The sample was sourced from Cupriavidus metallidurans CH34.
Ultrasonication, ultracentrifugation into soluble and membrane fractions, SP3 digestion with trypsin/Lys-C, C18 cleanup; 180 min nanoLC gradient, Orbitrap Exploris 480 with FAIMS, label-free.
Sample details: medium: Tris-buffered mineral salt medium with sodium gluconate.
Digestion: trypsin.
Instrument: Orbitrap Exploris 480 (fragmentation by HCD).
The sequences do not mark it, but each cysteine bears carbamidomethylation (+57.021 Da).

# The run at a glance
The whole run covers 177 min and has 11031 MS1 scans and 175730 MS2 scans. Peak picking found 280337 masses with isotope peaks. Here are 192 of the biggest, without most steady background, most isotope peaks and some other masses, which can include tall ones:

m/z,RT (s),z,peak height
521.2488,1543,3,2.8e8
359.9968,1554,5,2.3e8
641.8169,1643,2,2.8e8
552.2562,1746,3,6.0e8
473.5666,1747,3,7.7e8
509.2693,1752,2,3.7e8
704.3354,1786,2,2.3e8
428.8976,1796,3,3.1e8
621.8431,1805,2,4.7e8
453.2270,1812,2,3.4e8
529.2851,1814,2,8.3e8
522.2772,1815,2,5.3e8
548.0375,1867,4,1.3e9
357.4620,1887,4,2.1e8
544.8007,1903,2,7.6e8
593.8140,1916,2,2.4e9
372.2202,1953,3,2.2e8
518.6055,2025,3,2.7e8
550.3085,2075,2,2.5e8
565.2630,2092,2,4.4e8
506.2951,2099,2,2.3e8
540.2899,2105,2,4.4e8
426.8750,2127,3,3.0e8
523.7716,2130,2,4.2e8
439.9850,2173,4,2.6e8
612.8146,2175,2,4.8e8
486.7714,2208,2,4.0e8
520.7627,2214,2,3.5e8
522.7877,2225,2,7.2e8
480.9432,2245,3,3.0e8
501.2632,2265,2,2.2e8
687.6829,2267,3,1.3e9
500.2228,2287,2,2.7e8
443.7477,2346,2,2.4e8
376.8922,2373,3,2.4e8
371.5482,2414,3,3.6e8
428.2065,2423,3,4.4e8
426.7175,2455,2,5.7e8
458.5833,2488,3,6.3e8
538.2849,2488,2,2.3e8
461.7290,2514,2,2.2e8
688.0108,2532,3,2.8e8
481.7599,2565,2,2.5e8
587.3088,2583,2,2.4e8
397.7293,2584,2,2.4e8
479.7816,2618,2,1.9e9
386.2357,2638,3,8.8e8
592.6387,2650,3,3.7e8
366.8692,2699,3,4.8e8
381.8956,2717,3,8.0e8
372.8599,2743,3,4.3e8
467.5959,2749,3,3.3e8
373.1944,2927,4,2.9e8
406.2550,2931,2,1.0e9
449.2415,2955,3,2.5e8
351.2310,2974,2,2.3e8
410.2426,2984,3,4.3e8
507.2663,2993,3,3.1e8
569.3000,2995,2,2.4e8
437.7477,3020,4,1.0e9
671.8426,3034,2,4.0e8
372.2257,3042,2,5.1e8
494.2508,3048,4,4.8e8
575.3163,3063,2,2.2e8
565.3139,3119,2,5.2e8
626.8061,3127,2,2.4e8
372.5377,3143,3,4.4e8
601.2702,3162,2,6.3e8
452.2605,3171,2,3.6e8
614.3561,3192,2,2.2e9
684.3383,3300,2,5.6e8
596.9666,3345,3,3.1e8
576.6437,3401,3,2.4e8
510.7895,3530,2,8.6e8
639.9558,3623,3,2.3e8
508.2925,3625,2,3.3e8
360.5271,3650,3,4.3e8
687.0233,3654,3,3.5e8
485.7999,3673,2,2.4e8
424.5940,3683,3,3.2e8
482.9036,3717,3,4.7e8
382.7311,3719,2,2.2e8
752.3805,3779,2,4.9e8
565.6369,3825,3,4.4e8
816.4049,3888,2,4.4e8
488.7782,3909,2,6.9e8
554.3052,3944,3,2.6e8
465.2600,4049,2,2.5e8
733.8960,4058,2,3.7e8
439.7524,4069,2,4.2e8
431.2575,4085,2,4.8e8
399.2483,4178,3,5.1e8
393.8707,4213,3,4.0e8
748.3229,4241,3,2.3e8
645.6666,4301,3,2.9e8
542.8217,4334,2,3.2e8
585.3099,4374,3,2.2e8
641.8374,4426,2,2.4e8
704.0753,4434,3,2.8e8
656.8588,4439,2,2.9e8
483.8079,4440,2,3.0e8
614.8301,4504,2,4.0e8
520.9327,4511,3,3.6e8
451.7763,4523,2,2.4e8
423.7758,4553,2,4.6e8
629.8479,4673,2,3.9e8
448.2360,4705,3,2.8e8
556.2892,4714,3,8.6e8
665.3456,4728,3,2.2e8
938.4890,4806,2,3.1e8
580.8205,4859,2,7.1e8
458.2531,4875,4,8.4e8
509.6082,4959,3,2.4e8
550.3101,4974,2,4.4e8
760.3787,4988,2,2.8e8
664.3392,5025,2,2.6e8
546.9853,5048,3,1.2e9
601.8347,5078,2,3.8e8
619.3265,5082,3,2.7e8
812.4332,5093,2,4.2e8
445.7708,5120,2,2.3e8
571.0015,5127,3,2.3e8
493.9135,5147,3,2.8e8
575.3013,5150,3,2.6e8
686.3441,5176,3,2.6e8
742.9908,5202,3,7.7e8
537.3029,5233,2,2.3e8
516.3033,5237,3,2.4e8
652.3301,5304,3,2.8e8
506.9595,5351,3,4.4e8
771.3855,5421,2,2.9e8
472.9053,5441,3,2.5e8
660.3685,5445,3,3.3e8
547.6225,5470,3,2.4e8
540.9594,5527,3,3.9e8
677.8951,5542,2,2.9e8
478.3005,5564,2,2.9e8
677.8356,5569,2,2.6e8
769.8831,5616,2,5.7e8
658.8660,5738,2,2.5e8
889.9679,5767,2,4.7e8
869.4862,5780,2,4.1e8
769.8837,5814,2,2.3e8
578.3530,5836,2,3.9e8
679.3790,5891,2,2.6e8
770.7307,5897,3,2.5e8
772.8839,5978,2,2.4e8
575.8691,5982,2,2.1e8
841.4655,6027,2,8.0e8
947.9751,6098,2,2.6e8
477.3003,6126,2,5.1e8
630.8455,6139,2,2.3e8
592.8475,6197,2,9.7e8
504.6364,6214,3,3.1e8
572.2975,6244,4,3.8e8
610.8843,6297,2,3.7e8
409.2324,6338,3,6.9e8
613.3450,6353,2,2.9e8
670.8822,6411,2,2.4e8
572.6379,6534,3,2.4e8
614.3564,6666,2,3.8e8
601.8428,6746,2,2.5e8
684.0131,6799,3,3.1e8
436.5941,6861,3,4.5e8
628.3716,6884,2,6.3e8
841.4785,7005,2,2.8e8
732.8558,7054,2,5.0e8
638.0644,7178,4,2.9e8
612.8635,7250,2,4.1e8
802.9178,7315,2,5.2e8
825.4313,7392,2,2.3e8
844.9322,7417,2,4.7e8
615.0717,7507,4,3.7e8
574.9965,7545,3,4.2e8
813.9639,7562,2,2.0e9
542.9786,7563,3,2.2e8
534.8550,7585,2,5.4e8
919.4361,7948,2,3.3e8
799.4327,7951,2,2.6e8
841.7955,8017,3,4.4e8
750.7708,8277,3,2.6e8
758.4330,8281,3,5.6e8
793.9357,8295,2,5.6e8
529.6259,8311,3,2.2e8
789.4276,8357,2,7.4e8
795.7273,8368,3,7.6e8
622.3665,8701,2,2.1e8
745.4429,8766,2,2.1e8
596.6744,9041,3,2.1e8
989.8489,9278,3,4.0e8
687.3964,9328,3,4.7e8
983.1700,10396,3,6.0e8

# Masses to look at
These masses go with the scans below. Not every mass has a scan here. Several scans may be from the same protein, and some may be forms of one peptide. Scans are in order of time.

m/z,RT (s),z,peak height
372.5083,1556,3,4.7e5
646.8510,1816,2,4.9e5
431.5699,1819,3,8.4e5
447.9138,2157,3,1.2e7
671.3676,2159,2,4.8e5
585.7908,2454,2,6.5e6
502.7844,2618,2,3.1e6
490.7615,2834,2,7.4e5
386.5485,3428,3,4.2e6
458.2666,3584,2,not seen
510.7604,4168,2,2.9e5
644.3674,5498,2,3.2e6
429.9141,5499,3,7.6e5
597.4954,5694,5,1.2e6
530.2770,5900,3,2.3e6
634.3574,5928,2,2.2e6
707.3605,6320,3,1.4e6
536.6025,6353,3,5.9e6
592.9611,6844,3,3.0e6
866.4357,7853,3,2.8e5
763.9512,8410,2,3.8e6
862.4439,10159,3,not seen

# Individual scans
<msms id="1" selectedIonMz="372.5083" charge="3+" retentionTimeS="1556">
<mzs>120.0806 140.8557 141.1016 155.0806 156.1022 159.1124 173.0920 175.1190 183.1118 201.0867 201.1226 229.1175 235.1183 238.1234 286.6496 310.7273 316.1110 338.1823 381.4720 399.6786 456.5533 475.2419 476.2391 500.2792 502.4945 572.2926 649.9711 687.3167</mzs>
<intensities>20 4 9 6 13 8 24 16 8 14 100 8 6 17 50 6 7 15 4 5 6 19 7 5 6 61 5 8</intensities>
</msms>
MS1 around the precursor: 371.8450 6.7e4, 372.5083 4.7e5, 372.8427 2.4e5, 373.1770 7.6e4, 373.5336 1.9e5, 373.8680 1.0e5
Ion assignments: 175.1190 y1 +R; 338.1823 y2 +Y; 475.2419 y3 +H; 238.1234 y3(2+); 572.2926 y4 +P; 286.6496 y4(2+); 687.3167 y5 +D; 229.1175 b2 +DI; 399.6786 y6-H2O(2+); 201.1226 a2; 173.0920 int. AE-CO; 201.0867 int. AE; 235.1183 int. PH; 316.1110 int. AED
Proposed sequence: DIAEDPHYR 99%
From: L-carnitine dehydratase/bile acid-inducible protein (Rmet_2125, Q1LLH2)

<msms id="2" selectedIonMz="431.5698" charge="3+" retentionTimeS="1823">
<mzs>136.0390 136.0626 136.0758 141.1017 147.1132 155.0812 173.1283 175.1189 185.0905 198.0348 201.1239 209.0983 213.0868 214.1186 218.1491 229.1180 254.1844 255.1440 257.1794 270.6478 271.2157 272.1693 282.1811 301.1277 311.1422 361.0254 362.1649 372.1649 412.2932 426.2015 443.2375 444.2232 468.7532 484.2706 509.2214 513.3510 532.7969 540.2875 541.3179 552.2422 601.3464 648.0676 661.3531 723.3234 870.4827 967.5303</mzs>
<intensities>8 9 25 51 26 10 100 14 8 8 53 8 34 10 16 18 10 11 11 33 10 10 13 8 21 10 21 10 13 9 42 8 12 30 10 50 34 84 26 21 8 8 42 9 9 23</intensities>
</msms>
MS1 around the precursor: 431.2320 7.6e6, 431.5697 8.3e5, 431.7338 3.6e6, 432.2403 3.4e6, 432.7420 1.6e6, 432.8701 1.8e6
Ion assignments: 147.1132 y1 +K; 513.3510 y4 +PLR; 257.1794 y4(2+); 870.4827 y8; 967.5303 y9 +P; 484.2706 y9(2+); 532.7969 y10(2+) +P; 229.1180 b2 +VE; 201.1239 a2; 552.2422 int. PPGQGD
Proposed sequence: VEPPGQGDPLRK 90%
From: L-carnitine dehydratase/bile acid-inducible protein (Rmet_2125, Q1LLH2)

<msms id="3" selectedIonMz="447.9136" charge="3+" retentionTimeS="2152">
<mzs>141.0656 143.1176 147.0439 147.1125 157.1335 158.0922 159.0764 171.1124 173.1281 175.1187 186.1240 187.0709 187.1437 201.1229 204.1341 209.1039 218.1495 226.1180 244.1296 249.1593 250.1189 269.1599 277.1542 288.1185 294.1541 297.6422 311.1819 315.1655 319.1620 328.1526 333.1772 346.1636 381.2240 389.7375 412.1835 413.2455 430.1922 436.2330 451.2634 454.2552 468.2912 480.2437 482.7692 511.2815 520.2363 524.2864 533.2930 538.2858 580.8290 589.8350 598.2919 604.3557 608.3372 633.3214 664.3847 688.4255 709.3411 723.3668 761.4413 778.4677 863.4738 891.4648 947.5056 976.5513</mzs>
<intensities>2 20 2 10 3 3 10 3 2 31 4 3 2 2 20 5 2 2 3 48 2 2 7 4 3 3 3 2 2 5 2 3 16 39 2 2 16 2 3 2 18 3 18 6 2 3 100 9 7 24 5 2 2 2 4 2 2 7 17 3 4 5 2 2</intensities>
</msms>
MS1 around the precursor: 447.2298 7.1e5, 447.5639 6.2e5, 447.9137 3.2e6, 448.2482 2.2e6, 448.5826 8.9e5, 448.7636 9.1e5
Ion assignments: 175.1187 y1 +R; 186.1240 y3(2+) +PV; 468.2912 y4 +P; 778.4677 y7 +PGR; 389.7375 y7(2+); 454.2552 y8(2+) +E; 482.7692 y9(2+) +G; 533.2930 y10(2+) +T; 589.8350 y11(2+) +L; 277.1542 b2 +YL; 158.0922 y1-NH3; 451.2634 y4-NH3; 664.3847 y6-NH3; 761.4413 y7-NH3; 381.2240 y7-NH3(2+); 947.5056 y9-NH3; 524.2864 y10-H2O(2+); 580.8290 y11-H2O(2+); 249.1593 a2; 141.0656 int. TG-H2O; 159.0764 int. TG; 187.0709 int. GE; 288.1185 int. TGE; 311.1819 int. PGR; 604.3557 int. PGRPPV
Proposed sequence: YLTGEPGRPPVR 99%
From: L-carnitine dehydratase/bile acid-inducible protein (Rmet_2125, Q1LLH2)

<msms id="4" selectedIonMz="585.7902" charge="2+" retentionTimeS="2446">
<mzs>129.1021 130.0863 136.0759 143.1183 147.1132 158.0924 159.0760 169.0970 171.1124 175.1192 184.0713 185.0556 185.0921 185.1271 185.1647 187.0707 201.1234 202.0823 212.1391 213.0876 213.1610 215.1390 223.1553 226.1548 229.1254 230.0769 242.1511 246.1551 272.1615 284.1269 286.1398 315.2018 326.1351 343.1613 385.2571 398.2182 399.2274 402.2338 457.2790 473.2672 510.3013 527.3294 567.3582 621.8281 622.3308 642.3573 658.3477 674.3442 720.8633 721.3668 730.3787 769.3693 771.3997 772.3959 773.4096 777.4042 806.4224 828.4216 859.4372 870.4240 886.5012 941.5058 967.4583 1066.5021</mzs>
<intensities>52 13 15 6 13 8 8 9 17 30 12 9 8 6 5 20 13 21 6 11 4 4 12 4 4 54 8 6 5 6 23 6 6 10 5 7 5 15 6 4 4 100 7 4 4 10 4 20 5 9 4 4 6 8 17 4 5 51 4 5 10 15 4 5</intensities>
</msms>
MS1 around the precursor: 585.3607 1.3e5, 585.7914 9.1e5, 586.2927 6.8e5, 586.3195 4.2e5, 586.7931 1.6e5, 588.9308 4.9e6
Ion assignments: 175.1192 y1 +R; 246.1551 y2 +A; 527.3294 y5 +PAL; 642.3573 y6 +D; 771.3997 y7 +E; 828.4216 y8 +G; 941.5058 y9 +L; 230.0769 b2 +ND; 343.1613 b3 +L; 158.0924 y1-NH3; 510.3013 y5-NH3; 326.1351 b3-NH3; 202.0823 a2; 143.1183 int. LG-CO; 159.0760 int. GE-CO; 169.0970 int. PA; 171.1124 int. LG; 185.0921 int. DP-CO; 185.1271 int. AL; 187.0707 int. GE; 213.0876 int. DP; 286.1398 int. DLG
Proposed sequence: NDLGEDPALAR 99%
From: L-carnitine dehydratase/bile acid-inducible protein (Rmet_2125, Q1LLH2)

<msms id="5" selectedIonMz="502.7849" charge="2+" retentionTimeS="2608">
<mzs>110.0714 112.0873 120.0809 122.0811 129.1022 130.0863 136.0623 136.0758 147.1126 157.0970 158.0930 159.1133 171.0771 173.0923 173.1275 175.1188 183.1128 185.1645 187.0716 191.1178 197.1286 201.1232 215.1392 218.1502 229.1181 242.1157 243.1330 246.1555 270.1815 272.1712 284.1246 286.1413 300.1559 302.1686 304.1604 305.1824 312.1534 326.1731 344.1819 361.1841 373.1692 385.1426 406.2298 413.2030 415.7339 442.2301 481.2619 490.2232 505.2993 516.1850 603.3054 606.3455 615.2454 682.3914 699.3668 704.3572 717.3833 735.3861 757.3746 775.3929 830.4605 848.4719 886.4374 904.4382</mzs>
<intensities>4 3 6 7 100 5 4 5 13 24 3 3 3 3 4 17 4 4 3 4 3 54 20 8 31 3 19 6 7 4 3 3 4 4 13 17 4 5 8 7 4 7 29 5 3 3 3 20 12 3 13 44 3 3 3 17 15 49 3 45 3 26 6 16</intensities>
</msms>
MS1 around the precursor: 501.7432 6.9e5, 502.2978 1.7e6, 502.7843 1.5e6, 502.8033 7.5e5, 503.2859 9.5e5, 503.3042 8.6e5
Ion assignments: 147.1126 y1 +K; 218.1502 y2 +A; 305.1824 y3 +S; 406.2298 y4 +T; 505.2993 y5 +V; 606.3455 y6 +T; 735.3861 y7 +E; 848.4719 y8 +I; 157.0970 b2 +GV; 270.1815 b3 +I; 130.0863 y1-NH3; 201.1232 y2-NH3; 717.3833 y7-H2O; 830.4605 y8-H2O; 415.7339 y8-H2O(2+); 129.1022 a2; 215.1392 int. IE-CO; 243.1330 int. IE; 302.1686 int. TVT; 326.1731 int. IET-H2O; 344.1819 int. IET
Proposed sequence: GVIETVTSAK 99%
From: L-carnitine dehydratase/bile acid-inducible protein (Rmet_2125, Q1LLH2)

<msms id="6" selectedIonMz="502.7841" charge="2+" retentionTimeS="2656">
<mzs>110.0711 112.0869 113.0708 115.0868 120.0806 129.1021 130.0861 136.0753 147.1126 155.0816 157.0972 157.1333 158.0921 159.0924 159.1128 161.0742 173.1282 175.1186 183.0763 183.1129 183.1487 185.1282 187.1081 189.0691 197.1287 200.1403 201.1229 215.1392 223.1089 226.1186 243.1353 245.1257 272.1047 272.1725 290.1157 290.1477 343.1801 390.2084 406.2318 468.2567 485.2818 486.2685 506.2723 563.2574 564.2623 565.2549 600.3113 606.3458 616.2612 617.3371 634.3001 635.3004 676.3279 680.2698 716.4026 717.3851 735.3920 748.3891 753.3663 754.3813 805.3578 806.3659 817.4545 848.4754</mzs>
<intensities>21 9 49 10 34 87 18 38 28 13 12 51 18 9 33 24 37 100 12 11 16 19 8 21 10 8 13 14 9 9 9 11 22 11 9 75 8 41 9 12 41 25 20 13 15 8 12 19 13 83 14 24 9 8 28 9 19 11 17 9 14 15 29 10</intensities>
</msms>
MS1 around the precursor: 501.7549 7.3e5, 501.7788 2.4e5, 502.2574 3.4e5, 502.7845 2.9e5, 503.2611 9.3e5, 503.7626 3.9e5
Same precursor as scan 5. Shared peaks include scan 5's b2, y1, y4, y6, y7 and y8.
Ion assignments: 147.1126 y1 +K; 406.2318 y4 +TSA; 606.3458 y6 +TV; 735.3920 y7 +E; 848.4754 y8 +I; 157.0972 b2 +GV; 130.0861 y1-NH3; 200.1403 y2-H2O; 201.1229 y2-NH3; 717.3851 y7-H2O; 129.1021 a2
Proposed sequence: GVIETVTSAK 99%
From: L-carnitine dehydratase/bile acid-inducible protein (Rmet_2125, Q1LLH2)
Looks chimeric with: GMTVNLGTGR (2+, m/z 503.26): 175.1186 y1; 189.0691 b2; 290.1157 b3; 390.2084 y4; 617.3371 y6; 716.4026 y7; 817.4545 y8

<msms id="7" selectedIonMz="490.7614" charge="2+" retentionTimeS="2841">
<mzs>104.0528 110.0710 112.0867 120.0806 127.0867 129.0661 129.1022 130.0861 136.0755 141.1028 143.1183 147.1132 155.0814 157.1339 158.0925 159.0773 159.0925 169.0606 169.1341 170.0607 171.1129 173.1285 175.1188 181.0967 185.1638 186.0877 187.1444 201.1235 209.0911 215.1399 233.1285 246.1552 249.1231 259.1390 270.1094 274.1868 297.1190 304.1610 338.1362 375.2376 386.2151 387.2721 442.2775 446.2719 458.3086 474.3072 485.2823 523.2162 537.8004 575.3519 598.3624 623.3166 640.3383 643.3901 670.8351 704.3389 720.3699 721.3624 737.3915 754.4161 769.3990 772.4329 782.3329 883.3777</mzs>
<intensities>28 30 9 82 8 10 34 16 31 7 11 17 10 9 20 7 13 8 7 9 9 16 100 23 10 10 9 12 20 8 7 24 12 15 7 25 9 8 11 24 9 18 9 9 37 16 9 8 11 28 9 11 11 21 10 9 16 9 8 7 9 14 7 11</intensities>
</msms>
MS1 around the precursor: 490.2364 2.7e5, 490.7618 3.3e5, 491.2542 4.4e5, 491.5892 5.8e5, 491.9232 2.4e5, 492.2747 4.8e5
Ion assignments: 175.1188 y1 +R; 274.1868 y2 +V; 387.2721 y3 +L; 458.3086 y4 +A; 643.3901 y6 +GQ; 772.4329 y7 +E; 209.0911 b2 +[Gln->pyro-Glu]-QP; 338.1362 b3 +E; 523.2162 b5 +GQ; 158.0925 y1-NH3; 754.4161 y7-H2O; 181.0967 a2; 112.0867 R-NH3 immonium
Proposed sequence: [Gln->pyro-Glu]-QPEGQALVR 99%
From: L-carnitine dehydratase/bile acid-inducible protein (Rmet_2125, Q1LLH2)

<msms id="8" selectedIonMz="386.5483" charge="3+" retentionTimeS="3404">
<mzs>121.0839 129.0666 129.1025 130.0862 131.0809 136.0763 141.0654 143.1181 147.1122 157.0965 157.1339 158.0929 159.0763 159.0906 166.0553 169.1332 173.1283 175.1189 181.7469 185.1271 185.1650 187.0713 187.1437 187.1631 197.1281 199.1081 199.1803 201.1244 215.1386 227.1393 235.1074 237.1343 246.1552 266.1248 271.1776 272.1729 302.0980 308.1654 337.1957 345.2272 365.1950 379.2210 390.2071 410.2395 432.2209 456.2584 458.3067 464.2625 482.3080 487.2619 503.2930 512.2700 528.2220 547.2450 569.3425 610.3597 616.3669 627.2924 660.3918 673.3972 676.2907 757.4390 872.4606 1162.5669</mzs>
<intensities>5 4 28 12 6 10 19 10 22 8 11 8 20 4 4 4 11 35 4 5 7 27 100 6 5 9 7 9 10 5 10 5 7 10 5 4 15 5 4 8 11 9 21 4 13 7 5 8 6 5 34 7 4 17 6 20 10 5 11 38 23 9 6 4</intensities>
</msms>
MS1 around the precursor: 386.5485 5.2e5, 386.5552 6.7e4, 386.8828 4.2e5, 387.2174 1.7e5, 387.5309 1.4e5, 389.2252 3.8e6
Ion assignments: 147.1122 y1 +K; 173.1283 y3(2+) +VV; 482.3080 y4 +H; 757.4390 y7 +FGA; 379.2210 y7(2+); 872.4606 y8 +D; 215.1386 b2 +TL; 129.1025 y1-H2O; 130.0862 y1-NH3; 197.1281 b2-H2O; 187.1437 a2; 266.1248 int. GAH; 365.1950 int. GAHV
Proposed sequence: TLADFGAHVVK 98%
From: L-carnitine dehydratase/bile acid-inducible protein (Rmet_2125, Q1LLH2)

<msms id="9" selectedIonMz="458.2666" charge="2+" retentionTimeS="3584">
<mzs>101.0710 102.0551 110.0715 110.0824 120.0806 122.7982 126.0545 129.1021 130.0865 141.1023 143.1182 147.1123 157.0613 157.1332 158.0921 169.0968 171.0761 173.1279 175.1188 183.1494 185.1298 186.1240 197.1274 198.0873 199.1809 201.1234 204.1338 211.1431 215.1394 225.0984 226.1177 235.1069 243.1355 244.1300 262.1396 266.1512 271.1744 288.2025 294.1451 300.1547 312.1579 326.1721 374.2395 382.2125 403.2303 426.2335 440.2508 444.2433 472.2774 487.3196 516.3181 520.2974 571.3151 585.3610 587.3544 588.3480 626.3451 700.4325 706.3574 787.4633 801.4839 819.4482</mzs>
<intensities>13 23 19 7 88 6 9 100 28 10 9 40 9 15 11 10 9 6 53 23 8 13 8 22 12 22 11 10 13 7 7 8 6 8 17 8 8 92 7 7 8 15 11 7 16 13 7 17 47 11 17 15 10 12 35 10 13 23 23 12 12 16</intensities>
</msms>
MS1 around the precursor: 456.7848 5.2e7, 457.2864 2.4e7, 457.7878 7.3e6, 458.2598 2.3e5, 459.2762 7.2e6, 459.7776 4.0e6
Ion assignments: 175.1188 y1 +R; 288.2025 y2 +L; 403.2303 y3 +D; 516.3181 y4 +I; 587.3544 y5 +A; 700.4325 y6 +I; 787.4633 y7 +S; 158.0921 y1-NH3; 271.1744 y2-NH3; 198.0873 b2-H2O; 312.1579 b3-NH3; 382.2125 b4-H2O; 101.0710 a1; 300.1547 int. AID
Proposed sequence: QSIAIDLR 99%
From: L-carnitine dehydratase/bile acid-inducible protein (Rmet_2125, Q1LLH2)

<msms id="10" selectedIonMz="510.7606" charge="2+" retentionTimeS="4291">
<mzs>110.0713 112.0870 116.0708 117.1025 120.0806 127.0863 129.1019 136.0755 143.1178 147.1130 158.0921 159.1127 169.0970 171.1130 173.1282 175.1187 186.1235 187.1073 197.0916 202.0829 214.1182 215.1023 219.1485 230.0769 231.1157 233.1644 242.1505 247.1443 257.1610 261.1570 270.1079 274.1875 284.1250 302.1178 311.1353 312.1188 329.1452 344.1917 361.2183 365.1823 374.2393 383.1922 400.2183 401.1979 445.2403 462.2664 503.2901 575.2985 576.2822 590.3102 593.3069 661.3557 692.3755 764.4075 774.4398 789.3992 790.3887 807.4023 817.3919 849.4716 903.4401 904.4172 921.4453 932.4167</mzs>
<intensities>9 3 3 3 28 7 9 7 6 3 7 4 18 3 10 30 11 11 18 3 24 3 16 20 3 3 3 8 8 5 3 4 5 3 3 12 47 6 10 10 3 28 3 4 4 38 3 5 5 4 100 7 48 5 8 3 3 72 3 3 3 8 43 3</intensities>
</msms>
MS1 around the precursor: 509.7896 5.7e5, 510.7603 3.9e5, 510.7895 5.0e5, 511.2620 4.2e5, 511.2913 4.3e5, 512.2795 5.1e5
Ion assignments: 175.1187 y1 +R; 593.3069 y5; 692.3755 y6 +V; 807.4023 y7 +D; 214.1182 b3 +GVG; 329.1452 b4 +D; 158.0921 y1-NH3; 575.2985 y5-H2O; 576.2822 y5-NH3; 789.3992 y7-H2O; 311.1353 b4-H2O; 129.1019 a2; 186.1235 a3; 143.1178 int. VA-CO; 171.1130 int. VA; 187.1073 int. DV-CO; 215.1023 int. DV; 112.0870 R-NH3 immonium
Proposed sequence: GVGDVTM[Oxidation]VAR 25% or GVDGVTM[Oxidation]VAR 5%
The order of two neighbouring residues is in doubt.

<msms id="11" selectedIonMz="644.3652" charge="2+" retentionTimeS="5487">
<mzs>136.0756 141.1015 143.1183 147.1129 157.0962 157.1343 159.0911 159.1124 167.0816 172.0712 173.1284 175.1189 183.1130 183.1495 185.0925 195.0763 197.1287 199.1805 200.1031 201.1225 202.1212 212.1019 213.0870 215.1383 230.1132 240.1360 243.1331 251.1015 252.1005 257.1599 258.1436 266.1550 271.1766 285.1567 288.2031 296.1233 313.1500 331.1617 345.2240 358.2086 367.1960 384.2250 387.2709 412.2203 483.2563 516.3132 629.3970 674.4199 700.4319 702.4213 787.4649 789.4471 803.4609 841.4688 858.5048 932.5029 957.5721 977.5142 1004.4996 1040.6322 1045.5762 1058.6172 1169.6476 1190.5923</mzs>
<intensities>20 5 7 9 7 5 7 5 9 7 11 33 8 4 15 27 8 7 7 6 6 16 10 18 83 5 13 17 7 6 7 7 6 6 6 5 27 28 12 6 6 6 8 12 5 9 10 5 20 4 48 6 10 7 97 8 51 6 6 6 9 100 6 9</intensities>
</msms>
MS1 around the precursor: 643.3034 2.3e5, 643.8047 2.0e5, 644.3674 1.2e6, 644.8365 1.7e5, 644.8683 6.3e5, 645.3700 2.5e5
Ion assignments: 175.1189 y1 +R; 288.2031 y2 +L; 387.2709 y3 +V; 516.3132 y4 +E; 629.3970 y5 +L; 700.4319 y6 +A; 787.4649 y7 +S; 858.5048 y8 +A; 957.5721 y9 +V; 1058.6172 y10 +T; 230.1132 b2 +TQ; 331.1617 b3 +T; 271.1766 y2-NH3; 841.4688 y8-NH3; 1169.6476 y11-NH3; 212.1019 b2-H2O; 213.0870 b2-NH3; 313.1500 b3-H2O; 412.2203 b4-H2O; 483.2563 b5-H2O; 202.1212 a2; 173.1284 int. TV-CO; 183.1130 int. TV-H2O; 201.1225 int. TV; 215.1383 int. LE-CO; 240.1360 int. VAS-H2O; 243.1331 int. LE; 258.1436 int. VAS
Proposed sequence: TQTVASALEVLR 99%
From: L-carnitine dehydratase/bile acid-inducible protein (Rmet_2125, Q1LLH2)

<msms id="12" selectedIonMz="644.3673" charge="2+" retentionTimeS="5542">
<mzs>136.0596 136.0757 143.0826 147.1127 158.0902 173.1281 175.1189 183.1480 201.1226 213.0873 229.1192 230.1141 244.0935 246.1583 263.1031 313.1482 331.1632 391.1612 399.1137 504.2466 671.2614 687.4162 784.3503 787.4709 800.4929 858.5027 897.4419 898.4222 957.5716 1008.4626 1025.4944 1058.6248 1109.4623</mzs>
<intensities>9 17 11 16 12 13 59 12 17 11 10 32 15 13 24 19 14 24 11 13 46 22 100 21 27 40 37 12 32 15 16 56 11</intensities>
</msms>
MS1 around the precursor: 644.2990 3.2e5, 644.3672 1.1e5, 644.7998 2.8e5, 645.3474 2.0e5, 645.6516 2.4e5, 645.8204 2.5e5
Same precursor as scan 11. Shared peaks include scan 11's b2, b3, y1, y7, y8, y9 and y10.
Ion assignments: 175.1189 y1 +R; 787.4709 y7; 858.5027 y8 +A; 957.5716 y9 +V; 1058.6248 y10 +T; 230.1141 b2 +TQ; 331.1632 b3 +T; 158.0902 y1-NH3; 213.0873 b2-NH3; 313.1482 b3-H2O
Proposed sequence: TQTVASALEVLR 90%
From: L-carnitine dehydratase/bile acid-inducible protein (Rmet_2125, Q1LLH2)

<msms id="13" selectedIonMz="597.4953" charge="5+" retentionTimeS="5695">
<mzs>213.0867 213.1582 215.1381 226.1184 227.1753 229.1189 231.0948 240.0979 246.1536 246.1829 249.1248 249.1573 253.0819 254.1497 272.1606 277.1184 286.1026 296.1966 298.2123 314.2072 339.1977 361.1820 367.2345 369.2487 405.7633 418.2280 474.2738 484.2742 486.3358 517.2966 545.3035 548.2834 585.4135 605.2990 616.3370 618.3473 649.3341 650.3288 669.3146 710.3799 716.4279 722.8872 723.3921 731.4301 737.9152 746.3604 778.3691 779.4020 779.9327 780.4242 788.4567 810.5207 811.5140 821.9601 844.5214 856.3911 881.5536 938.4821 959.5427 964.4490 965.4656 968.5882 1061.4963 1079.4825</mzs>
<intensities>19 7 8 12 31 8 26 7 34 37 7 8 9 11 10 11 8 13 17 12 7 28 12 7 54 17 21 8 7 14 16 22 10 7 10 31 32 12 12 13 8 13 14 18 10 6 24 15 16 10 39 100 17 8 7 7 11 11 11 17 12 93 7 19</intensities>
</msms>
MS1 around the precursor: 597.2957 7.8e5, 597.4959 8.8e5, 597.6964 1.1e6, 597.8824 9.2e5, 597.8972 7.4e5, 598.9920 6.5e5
Ion assignments: none
Proposed sequence: unassigned

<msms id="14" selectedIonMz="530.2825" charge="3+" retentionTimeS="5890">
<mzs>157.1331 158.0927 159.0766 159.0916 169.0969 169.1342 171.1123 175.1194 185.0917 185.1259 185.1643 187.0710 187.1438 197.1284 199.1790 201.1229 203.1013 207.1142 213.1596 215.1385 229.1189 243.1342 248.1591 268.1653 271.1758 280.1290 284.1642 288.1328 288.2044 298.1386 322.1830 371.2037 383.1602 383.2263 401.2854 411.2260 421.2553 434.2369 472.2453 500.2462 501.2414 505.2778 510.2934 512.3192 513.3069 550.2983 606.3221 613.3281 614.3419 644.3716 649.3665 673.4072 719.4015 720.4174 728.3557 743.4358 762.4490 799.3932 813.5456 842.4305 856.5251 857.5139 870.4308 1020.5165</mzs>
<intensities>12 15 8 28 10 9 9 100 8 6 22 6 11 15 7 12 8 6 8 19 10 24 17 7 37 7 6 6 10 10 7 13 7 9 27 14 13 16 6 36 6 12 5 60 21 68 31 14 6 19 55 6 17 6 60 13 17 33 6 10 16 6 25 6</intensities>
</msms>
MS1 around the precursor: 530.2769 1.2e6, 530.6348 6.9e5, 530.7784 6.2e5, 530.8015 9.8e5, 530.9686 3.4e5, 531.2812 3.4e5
Ion assignments: 248.1591 y2 +TK; 434.2369 y3 +W; 505.2778 y4 +A; 606.3221 y5 +T; 719.4015 y6 +I; 371.2037 b3 +RVD; 500.2462 b4 +E; 613.3281 b5 +I; 728.3557 b6 +D; 799.3932 b7 +A; 870.4308 b8 +A; 842.4305 a8; 159.0916 W immonium
Proposed sequence: RVDEIDAAITAWTK 99%
From: L-carnitine dehydratase/bile acid-inducible protein (Rmet_2125, Q1LLH2)

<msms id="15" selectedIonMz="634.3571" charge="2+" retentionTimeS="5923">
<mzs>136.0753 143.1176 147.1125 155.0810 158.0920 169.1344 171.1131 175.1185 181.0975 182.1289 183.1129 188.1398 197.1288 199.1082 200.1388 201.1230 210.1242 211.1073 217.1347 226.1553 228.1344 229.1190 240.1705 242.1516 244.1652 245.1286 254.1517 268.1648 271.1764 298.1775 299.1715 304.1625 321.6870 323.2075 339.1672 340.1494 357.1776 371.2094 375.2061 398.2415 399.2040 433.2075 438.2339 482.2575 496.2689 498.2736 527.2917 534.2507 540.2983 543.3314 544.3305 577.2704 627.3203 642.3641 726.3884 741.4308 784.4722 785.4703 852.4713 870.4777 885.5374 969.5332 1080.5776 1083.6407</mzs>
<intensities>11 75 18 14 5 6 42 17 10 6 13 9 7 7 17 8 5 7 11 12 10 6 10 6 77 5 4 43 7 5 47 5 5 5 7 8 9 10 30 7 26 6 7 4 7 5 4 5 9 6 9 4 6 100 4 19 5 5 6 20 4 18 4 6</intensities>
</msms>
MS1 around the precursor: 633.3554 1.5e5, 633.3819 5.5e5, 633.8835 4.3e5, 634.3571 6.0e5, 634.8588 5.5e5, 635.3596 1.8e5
Ion assignments: 147.1125 y1 +K; 244.1652 y2 +P; 375.2061 y3 +M; 642.3641 y6 +PGI; 321.6870 y6(2+); 741.4308 y7 +V; 870.4777 y8 +E; 969.5332 y9 +V; 171.1131 b2 +GL; 299.1715 b3 +Q; 398.2415 b4 +V; 226.1553 y2-H2O; 852.4713 y8-H2O; 1080.5776 y10-NH3; 540.2983 y10-H2O(2+); 143.1176 a2; 271.1764 a3; 155.0810 int. PG; 169.1344 int. VP-CO; 197.1288 int. VP; 200.1388 int. QV-CO; 201.1230 int. VE-CO; 211.1073 int. VE-H2O; 228.1344 int. QV; 229.1190 int. VE; 242.1516 int. LQ; 254.1517 int. VPG; 268.1648 int. PGI; 339.1672 int. QVE-H2O; 357.1776 int. QVE; 399.2040 int. PGIM
Proposed sequence: GLQVEVPGIMPK 99%
From: L-carnitine dehydratase/bile acid-inducible protein (Rmet_2125, Q1LLH2)

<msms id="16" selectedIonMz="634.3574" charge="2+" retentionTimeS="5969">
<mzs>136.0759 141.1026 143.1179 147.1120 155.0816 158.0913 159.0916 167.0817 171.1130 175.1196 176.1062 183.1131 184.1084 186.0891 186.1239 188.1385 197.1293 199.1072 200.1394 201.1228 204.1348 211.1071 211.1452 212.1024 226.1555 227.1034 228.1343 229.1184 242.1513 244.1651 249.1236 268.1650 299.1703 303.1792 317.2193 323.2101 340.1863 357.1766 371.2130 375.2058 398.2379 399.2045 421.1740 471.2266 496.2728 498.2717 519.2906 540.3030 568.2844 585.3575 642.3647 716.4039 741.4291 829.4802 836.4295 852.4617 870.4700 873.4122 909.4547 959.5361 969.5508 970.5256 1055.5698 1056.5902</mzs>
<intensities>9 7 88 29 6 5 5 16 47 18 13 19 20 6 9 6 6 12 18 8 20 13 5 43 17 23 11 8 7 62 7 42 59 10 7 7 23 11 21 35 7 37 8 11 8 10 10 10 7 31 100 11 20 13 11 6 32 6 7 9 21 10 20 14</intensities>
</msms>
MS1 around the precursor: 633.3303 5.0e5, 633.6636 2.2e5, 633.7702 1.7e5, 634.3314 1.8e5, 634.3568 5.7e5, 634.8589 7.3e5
The same precursor as scan 15. Recurring here: that scan's b4, y1, y2, y3, y6, y7, y8 and y9.
Ion assignments: 147.1120 y1 +K; 244.1651 y2 +P; 375.2058 y3 +M; 642.3647 y6 +PGI; 741.4291 y7 +V; 371.2130 y7(2+); 870.4700 y8 +E; 969.5508 y9 +V; 171.1130 b2 +GL; 299.1703 b3 +Q; 398.2379 b4 +V; 226.1555 y2-H2O; 852.4617 y8-H2O; 540.3030 y10-H2O(2+); 143.1179 a2; 155.0816 int. PG; 197.1293 int. VP; 200.1394 int. QV-CO; 201.1228 int. VE-CO; 211.1071 int. VE-H2O; 228.1343 int. QV; 229.1184 int. VE; 242.1513 int. LQ; 268.1650 int. PGI; 357.1766 int. QVE; 399.2045 int. PGIM
Proposed sequence: GLQVEVPGIMPK 99%
From: L-carnitine dehydratase/bile acid-inducible protein (Rmet_2125, Q1LLH2)

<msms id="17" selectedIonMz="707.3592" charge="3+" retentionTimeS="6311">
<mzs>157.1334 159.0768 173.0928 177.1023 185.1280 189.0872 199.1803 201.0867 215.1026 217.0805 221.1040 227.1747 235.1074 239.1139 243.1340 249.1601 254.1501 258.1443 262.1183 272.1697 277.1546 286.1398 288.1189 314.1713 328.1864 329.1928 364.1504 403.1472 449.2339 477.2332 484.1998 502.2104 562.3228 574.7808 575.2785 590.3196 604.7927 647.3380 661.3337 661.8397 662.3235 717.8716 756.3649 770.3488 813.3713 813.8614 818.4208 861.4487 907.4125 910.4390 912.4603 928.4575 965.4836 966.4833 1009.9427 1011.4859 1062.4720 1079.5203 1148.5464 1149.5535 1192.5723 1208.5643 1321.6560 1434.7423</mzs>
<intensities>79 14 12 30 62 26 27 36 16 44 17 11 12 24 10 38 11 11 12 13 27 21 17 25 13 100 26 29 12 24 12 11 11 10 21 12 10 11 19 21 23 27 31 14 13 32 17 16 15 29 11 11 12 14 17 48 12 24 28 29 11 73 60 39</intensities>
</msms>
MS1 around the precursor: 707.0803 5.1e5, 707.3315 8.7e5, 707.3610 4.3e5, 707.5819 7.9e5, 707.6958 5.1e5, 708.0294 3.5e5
Ion assignments: 662.3235 y6; 818.4208 y7 +R; 965.4836 y8 +F; 1079.5203 y9 +N; 1208.5643 y10 +E; 604.7927 y10(2+); 1321.6560 y11 +I; 661.3337 y11(2+); 1434.7423 y12 +L; 717.8716 y12(2+); 185.1280 b2 +LA; 258.1443 y2-H2O; 254.1501 b3-H2O; 157.1334 a2; 286.1398 int. ADV; 288.1189 int. ASE; 328.1864 int. DVL; 403.1472 int. SEAD; 661.8397 y11(2+) 13C; 966.4833 y8 13C
Proposed sequence: LASEADVLIENFRPGTMEK 90%
From: L-carnitine dehydratase/bile acid-inducible protein (Rmet_2125, Q1LLH2)

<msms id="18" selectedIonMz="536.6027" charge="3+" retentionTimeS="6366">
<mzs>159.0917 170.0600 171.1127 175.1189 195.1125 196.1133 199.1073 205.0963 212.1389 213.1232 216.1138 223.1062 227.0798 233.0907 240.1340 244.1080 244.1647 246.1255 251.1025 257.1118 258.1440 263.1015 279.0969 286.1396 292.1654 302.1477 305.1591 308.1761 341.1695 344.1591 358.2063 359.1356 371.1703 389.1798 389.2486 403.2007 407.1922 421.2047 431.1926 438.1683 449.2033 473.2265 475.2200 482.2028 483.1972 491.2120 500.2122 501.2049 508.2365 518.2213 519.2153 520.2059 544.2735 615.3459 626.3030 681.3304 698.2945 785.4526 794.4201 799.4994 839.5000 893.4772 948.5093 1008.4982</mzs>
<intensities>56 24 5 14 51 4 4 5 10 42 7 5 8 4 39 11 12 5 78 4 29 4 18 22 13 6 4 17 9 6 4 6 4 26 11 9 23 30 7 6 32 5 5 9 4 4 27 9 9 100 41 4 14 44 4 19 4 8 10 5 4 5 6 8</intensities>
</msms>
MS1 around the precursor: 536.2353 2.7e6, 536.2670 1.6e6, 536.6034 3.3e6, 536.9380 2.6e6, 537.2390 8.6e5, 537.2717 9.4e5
Ion assignments: 244.1647 y2 +PK; 358.2063 y3 +N; 473.2265 y4 +D; 544.2735 y5 +A; 681.3304 y6 +H; 341.1695 y6(2+); 794.4201 y7 +L; 893.4772 y8 +V; 1008.4982 y9 +D; 626.3030 y11(2+) +GW; 244.1080 b2 +WG; 216.1138 a2; 159.0917 W immonium
Proposed sequence: WGLGWDVLHADNPK 99%
From: L-carnitine dehydratase/bile acid-inducible protein (Rmet_2125, Q1LLH2)

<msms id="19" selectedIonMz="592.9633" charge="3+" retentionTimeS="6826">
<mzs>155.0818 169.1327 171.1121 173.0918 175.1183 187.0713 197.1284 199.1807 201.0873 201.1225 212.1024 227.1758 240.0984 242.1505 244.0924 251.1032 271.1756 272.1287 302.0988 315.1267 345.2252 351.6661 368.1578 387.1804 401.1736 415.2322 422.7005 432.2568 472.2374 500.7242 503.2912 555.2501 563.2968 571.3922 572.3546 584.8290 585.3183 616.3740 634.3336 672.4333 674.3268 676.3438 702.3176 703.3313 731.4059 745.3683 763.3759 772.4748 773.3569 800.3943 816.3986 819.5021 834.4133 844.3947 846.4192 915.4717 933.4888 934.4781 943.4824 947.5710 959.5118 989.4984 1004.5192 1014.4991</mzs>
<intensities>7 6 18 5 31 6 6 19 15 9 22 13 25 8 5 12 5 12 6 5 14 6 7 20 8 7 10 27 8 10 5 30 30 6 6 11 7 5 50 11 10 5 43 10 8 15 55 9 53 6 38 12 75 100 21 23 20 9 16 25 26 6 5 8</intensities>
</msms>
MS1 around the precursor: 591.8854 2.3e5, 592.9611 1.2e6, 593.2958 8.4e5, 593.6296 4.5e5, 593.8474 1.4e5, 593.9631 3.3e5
Ion assignments: 175.1183 y1 +R; 345.2252 y3 +GL; 432.2568 y4 +S; 563.2968 y5 +M; 634.3336 y6 +A; 763.3759 y7 +E; 834.4133 y8 +A; 933.4888 y9 +V; 1004.5192 y10 +A; 401.1736 b3 +RDE; 555.2501 b5 +PG; 702.3176 b6 +F; 351.6661 b6(2+); 773.3569 b7 +A; 387.1804 b7(2+); 844.3947 b8 +A; 422.7005 b8(2+); 472.2374 b9(2+) +V; 1014.4991 b10 +A; 271.1756 y2-NH3; 415.2322 y4-NH3; 745.3683 y7-H2O; 816.3986 y8-H2O; 915.4717 y9-H2O; 674.3268 a6; 155.0818 int. PG; 171.1121 int. AV; 173.0918 int. AE-CO; 201.0873 int. AE; 242.1505 int. AAV
Proposed sequence: RDEPGFAAVAEAMSGLR 99%
From: L-carnitine dehydratase/bile acid-inducible protein (Rmet_2125, Q1LLH2)
Looks chimeric with: LLLDDLISQR (2+, m/z 593.35): 227.1758 b2; 503.2912 y4; 616.3740 y5; 731.4059 y6; 959.5118 y8

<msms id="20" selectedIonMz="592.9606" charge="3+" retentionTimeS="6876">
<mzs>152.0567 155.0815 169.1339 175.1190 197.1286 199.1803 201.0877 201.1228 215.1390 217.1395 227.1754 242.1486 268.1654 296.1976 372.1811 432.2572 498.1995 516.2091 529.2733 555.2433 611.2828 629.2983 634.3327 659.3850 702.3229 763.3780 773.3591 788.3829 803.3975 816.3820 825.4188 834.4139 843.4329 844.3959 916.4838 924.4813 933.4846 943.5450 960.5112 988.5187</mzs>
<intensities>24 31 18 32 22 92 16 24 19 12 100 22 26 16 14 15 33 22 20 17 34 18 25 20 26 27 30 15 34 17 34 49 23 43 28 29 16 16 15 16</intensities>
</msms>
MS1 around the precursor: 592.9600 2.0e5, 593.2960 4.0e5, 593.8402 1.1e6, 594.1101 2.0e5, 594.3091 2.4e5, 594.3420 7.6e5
Same precursor as scan 19. The peaks in common include that scan's b7, b8, y1, y4, y6, y7, y8 and y9.
Ion assignments: 175.1190 y1 +R; 432.2572 y4 +SGL; 634.3327 y6 +AM; 763.3780 y7 +E; 834.4139 y8 +A; 933.4846 y9 +V; 702.3229 b6; 773.3591 b7 +A; 844.3959 b8 +A; 529.2733 y11-H2O(2+); 242.1486 int. AAV
Proposed sequence: RDEPGFAAVAEAMSGLR 99%
From: L-carnitine dehydratase/bile acid-inducible protein (Rmet_2125, Q1LLH2)

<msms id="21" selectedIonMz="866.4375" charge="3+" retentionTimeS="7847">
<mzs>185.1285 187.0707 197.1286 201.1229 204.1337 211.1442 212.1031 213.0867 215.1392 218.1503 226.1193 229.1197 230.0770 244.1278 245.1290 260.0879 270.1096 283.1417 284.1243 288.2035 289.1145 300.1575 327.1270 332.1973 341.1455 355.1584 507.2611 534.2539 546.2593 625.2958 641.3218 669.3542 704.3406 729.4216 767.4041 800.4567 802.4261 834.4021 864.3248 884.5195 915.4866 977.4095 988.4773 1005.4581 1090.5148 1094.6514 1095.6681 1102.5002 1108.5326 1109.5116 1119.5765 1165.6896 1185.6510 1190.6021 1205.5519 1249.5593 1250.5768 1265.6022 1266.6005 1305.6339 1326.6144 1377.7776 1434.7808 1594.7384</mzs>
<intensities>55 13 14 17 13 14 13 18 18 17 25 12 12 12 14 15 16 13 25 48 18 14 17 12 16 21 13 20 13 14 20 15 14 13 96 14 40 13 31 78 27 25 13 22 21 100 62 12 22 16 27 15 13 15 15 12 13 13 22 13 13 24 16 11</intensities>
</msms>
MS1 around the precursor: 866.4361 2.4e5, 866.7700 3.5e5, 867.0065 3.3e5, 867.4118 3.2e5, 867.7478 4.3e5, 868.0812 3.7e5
Ion assignments: 288.2035 y2 +LR; 729.4216 y7; 800.4567 y8 +A; 915.4866 y9 +D; 1119.5765 y11 +GF; 1190.6021 y12 +A; 1305.6339 y13 +D; 1108.5326 b11; 704.3406 b14(2+) +LAD; 229.1197 y4-NH3(2+); 1090.5148 b11-H2O
Proposed sequence: APTLGEHTDSVLADAGFDAAAIADLR 90%
From: L-carnitine dehydratase/bile acid-inducible protein (Rmet_2125, Q1LLH2)
Looks chimeric with: ALIGPDAPIPASLEIVR (2+, m/z 866.50): 185.1285 b2; 884.5195 y8; 1094.6514 y10; 1165.6896 y11; 1377.7776 y13

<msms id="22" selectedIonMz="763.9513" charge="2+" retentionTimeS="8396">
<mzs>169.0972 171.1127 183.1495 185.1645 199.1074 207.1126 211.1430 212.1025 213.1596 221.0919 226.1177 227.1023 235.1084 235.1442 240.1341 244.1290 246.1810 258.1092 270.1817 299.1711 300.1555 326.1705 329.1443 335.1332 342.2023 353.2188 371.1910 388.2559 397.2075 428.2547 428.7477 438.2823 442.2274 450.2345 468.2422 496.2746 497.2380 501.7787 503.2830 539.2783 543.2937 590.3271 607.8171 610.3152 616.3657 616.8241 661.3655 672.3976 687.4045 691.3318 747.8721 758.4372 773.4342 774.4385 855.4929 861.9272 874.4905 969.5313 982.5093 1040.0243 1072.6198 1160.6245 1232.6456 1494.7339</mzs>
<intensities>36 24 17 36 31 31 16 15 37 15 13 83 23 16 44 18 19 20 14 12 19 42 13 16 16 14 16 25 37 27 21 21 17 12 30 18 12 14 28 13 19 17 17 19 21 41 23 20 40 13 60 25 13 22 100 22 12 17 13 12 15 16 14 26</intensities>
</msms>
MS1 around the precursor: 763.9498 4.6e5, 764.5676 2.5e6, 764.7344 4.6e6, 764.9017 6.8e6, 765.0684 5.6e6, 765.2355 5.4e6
Ion assignments: 590.3271 y6; 661.3655 y7 +A; 1072.6198 y11; 213.1596 b2 +VL; 342.2023 b3 +E; 185.1645 a2
Proposed sequence: VLELGQLIAGPFAAK 90%
From: L-carnitine dehydratase/bile acid-inducible protein (Rmet_2125, Q1LLH2)

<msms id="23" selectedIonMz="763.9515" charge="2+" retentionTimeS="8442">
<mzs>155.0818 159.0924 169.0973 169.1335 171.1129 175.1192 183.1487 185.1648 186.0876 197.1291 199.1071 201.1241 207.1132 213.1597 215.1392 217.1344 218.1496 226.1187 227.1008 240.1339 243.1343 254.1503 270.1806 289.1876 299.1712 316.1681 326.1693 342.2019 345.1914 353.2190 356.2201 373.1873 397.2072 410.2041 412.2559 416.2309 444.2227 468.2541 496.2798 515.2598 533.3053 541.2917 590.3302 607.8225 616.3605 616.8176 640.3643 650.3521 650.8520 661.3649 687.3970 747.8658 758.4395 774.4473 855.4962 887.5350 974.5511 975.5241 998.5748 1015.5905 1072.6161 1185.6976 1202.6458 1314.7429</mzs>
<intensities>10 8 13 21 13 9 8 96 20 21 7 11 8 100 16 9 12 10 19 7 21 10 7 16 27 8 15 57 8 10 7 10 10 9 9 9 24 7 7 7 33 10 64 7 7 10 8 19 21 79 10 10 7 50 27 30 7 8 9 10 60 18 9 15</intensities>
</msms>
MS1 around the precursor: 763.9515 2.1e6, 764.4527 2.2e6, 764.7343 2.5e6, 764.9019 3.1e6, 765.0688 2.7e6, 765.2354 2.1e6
Same precursor as scan 22. The peaks in common include scan 22's b2, b3, y6, y7 and y11.
Ion assignments: 218.1496 y2 +AK; 289.1876 y3 +A; 533.3053 y5 +PF; 590.3302 y6 +G; 661.3649 y7 +A; 774.4473 y8 +I; 887.5350 y9 +L; 1015.5905 y10 +Q; 1072.6161 y11 +G; 1185.6976 y12 +L; 1314.7429 y13 +E; 213.1597 b2 +VL; 342.2019 b3 +E; 640.3643 b6 +LGQ; 201.1241 y2-NH3; 998.5748 y10-NH3; 185.1648 a2; 155.0818 int. GP; 171.1129 int. LG; 186.0876 int. GQ; 215.1392 int. LE-CO; 226.1187 int. AGP; 243.1343 int. LE; 299.1712 int. LGQ; 356.2201 int. LEL; 373.1873 int. AGPF; 412.2559 int. LGQL
Proposed sequence: VLELGQLIAGPFAAK 99%
From: L-carnitine dehydratase/bile acid-inducible protein (Rmet_2125, Q1LLH2)

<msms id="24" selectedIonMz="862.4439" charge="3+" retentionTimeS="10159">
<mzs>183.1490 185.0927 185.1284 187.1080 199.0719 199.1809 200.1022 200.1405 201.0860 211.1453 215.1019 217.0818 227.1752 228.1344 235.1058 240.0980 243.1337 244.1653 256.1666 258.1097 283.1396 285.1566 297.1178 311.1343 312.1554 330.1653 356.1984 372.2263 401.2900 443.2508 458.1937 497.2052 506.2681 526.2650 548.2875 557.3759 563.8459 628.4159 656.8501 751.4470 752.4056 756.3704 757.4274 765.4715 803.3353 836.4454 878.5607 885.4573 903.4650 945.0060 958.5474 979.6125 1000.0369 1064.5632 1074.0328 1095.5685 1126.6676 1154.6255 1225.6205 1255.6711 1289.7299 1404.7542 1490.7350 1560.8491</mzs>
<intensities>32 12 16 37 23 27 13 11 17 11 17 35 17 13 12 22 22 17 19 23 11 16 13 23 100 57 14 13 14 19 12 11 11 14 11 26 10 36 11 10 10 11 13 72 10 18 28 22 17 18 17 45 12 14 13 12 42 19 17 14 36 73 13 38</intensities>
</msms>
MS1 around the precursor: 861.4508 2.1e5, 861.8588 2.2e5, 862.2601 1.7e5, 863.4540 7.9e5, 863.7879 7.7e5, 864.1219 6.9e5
Ion assignments: none
Proposed sequence: no confident match

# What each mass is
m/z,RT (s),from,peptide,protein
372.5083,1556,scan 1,DIAEDPHYR,L-carnitine dehydratase/bile acid-inducible protein (Q1LLH2)
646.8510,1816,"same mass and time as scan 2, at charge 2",VEPPGQGDPLRK,L-carnitine dehydratase/bile acid-inducible protein (Q1LLH2)
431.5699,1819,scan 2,VEPPGQGDPLRK,L-carnitine dehydratase/bile acid-inducible protein (Q1LLH2)
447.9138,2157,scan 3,YLTGEPGRPPVR,L-carnitine dehydratase/bile acid-inducible protein (Q1LLH2)
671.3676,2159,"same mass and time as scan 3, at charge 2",YLTGEPGRPPVR,L-carnitine dehydratase/bile acid-inducible protein (Q1LLH2)
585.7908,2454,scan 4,NDLGEDPALAR,L-carnitine dehydratase/bile acid-inducible protein (Q1LLH2)
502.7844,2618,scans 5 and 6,GVIETVTSAK,L-carnitine dehydratase/bile acid-inducible protein (Q1LLH2)
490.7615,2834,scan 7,[Gln->pyro-Glu]-QPEGQALVR,L-carnitine dehydratase/bile acid-inducible protein (Q1LLH2)
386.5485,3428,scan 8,TLADFGAHVVK,L-carnitine dehydratase/bile acid-inducible protein (Q1LLH2)
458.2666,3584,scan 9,QSIAIDLR,L-carnitine dehydratase/bile acid-inducible protein (Q1LLH2)
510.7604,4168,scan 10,GVGDVTM[Oxidation]VAR (only a guess),-
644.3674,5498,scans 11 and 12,TQTVASALEVLR,L-carnitine dehydratase/bile acid-inducible protein (Q1LLH2)
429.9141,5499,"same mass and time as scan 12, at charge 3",TQTVASALEVLR,L-carnitine dehydratase/bile acid-inducible protein (Q1LLH2)
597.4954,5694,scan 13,not assigned,-
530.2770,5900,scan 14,RVDEIDAAITAWTK,L-carnitine dehydratase/bile acid-inducible protein (Q1LLH2)
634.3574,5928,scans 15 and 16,GLQVEVPGIMPK,L-carnitine dehydratase/bile acid-inducible protein (Q1LLH2)
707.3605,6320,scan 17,LASEADVLIENFRPGTMEK,L-carnitine dehydratase/bile acid-inducible protein (Q1LLH2)
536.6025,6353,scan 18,WGLGWDVLHADNPK,L-carnitine dehydratase/bile acid-inducible protein (Q1LLH2)
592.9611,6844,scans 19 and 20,RDEPGFAAVAEAMSGLR,L-carnitine dehydratase/bile acid-inducible protein (Q1LLH2)
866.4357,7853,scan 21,APTLGEHTDSVLADAGFDAAAIADLR,L-carnitine dehydratase/bile acid-inducible protein (Q1LLH2)
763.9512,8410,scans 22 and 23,VLELGQLIAGPFAAK,L-carnitine dehydratase/bile acid-inducible protein (Q1LLH2)
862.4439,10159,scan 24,not assigned,-

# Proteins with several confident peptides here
- Scans 1, 2, 3, 4, 5, 6, 7, 8, 9, 11, 12, 14, 15, 16, 17, 18, 19, 20, 21, 22 and 23: 16 peptides of L-carnitine dehydratase/bile acid-inducible protein (Rmet_2125, Q1LLH2). These scans cover residues 11-48, 68-84, 86-118, 134-162, 267-277, 284-309, 323-331, 334-355 and 367-392 of its 398 residues.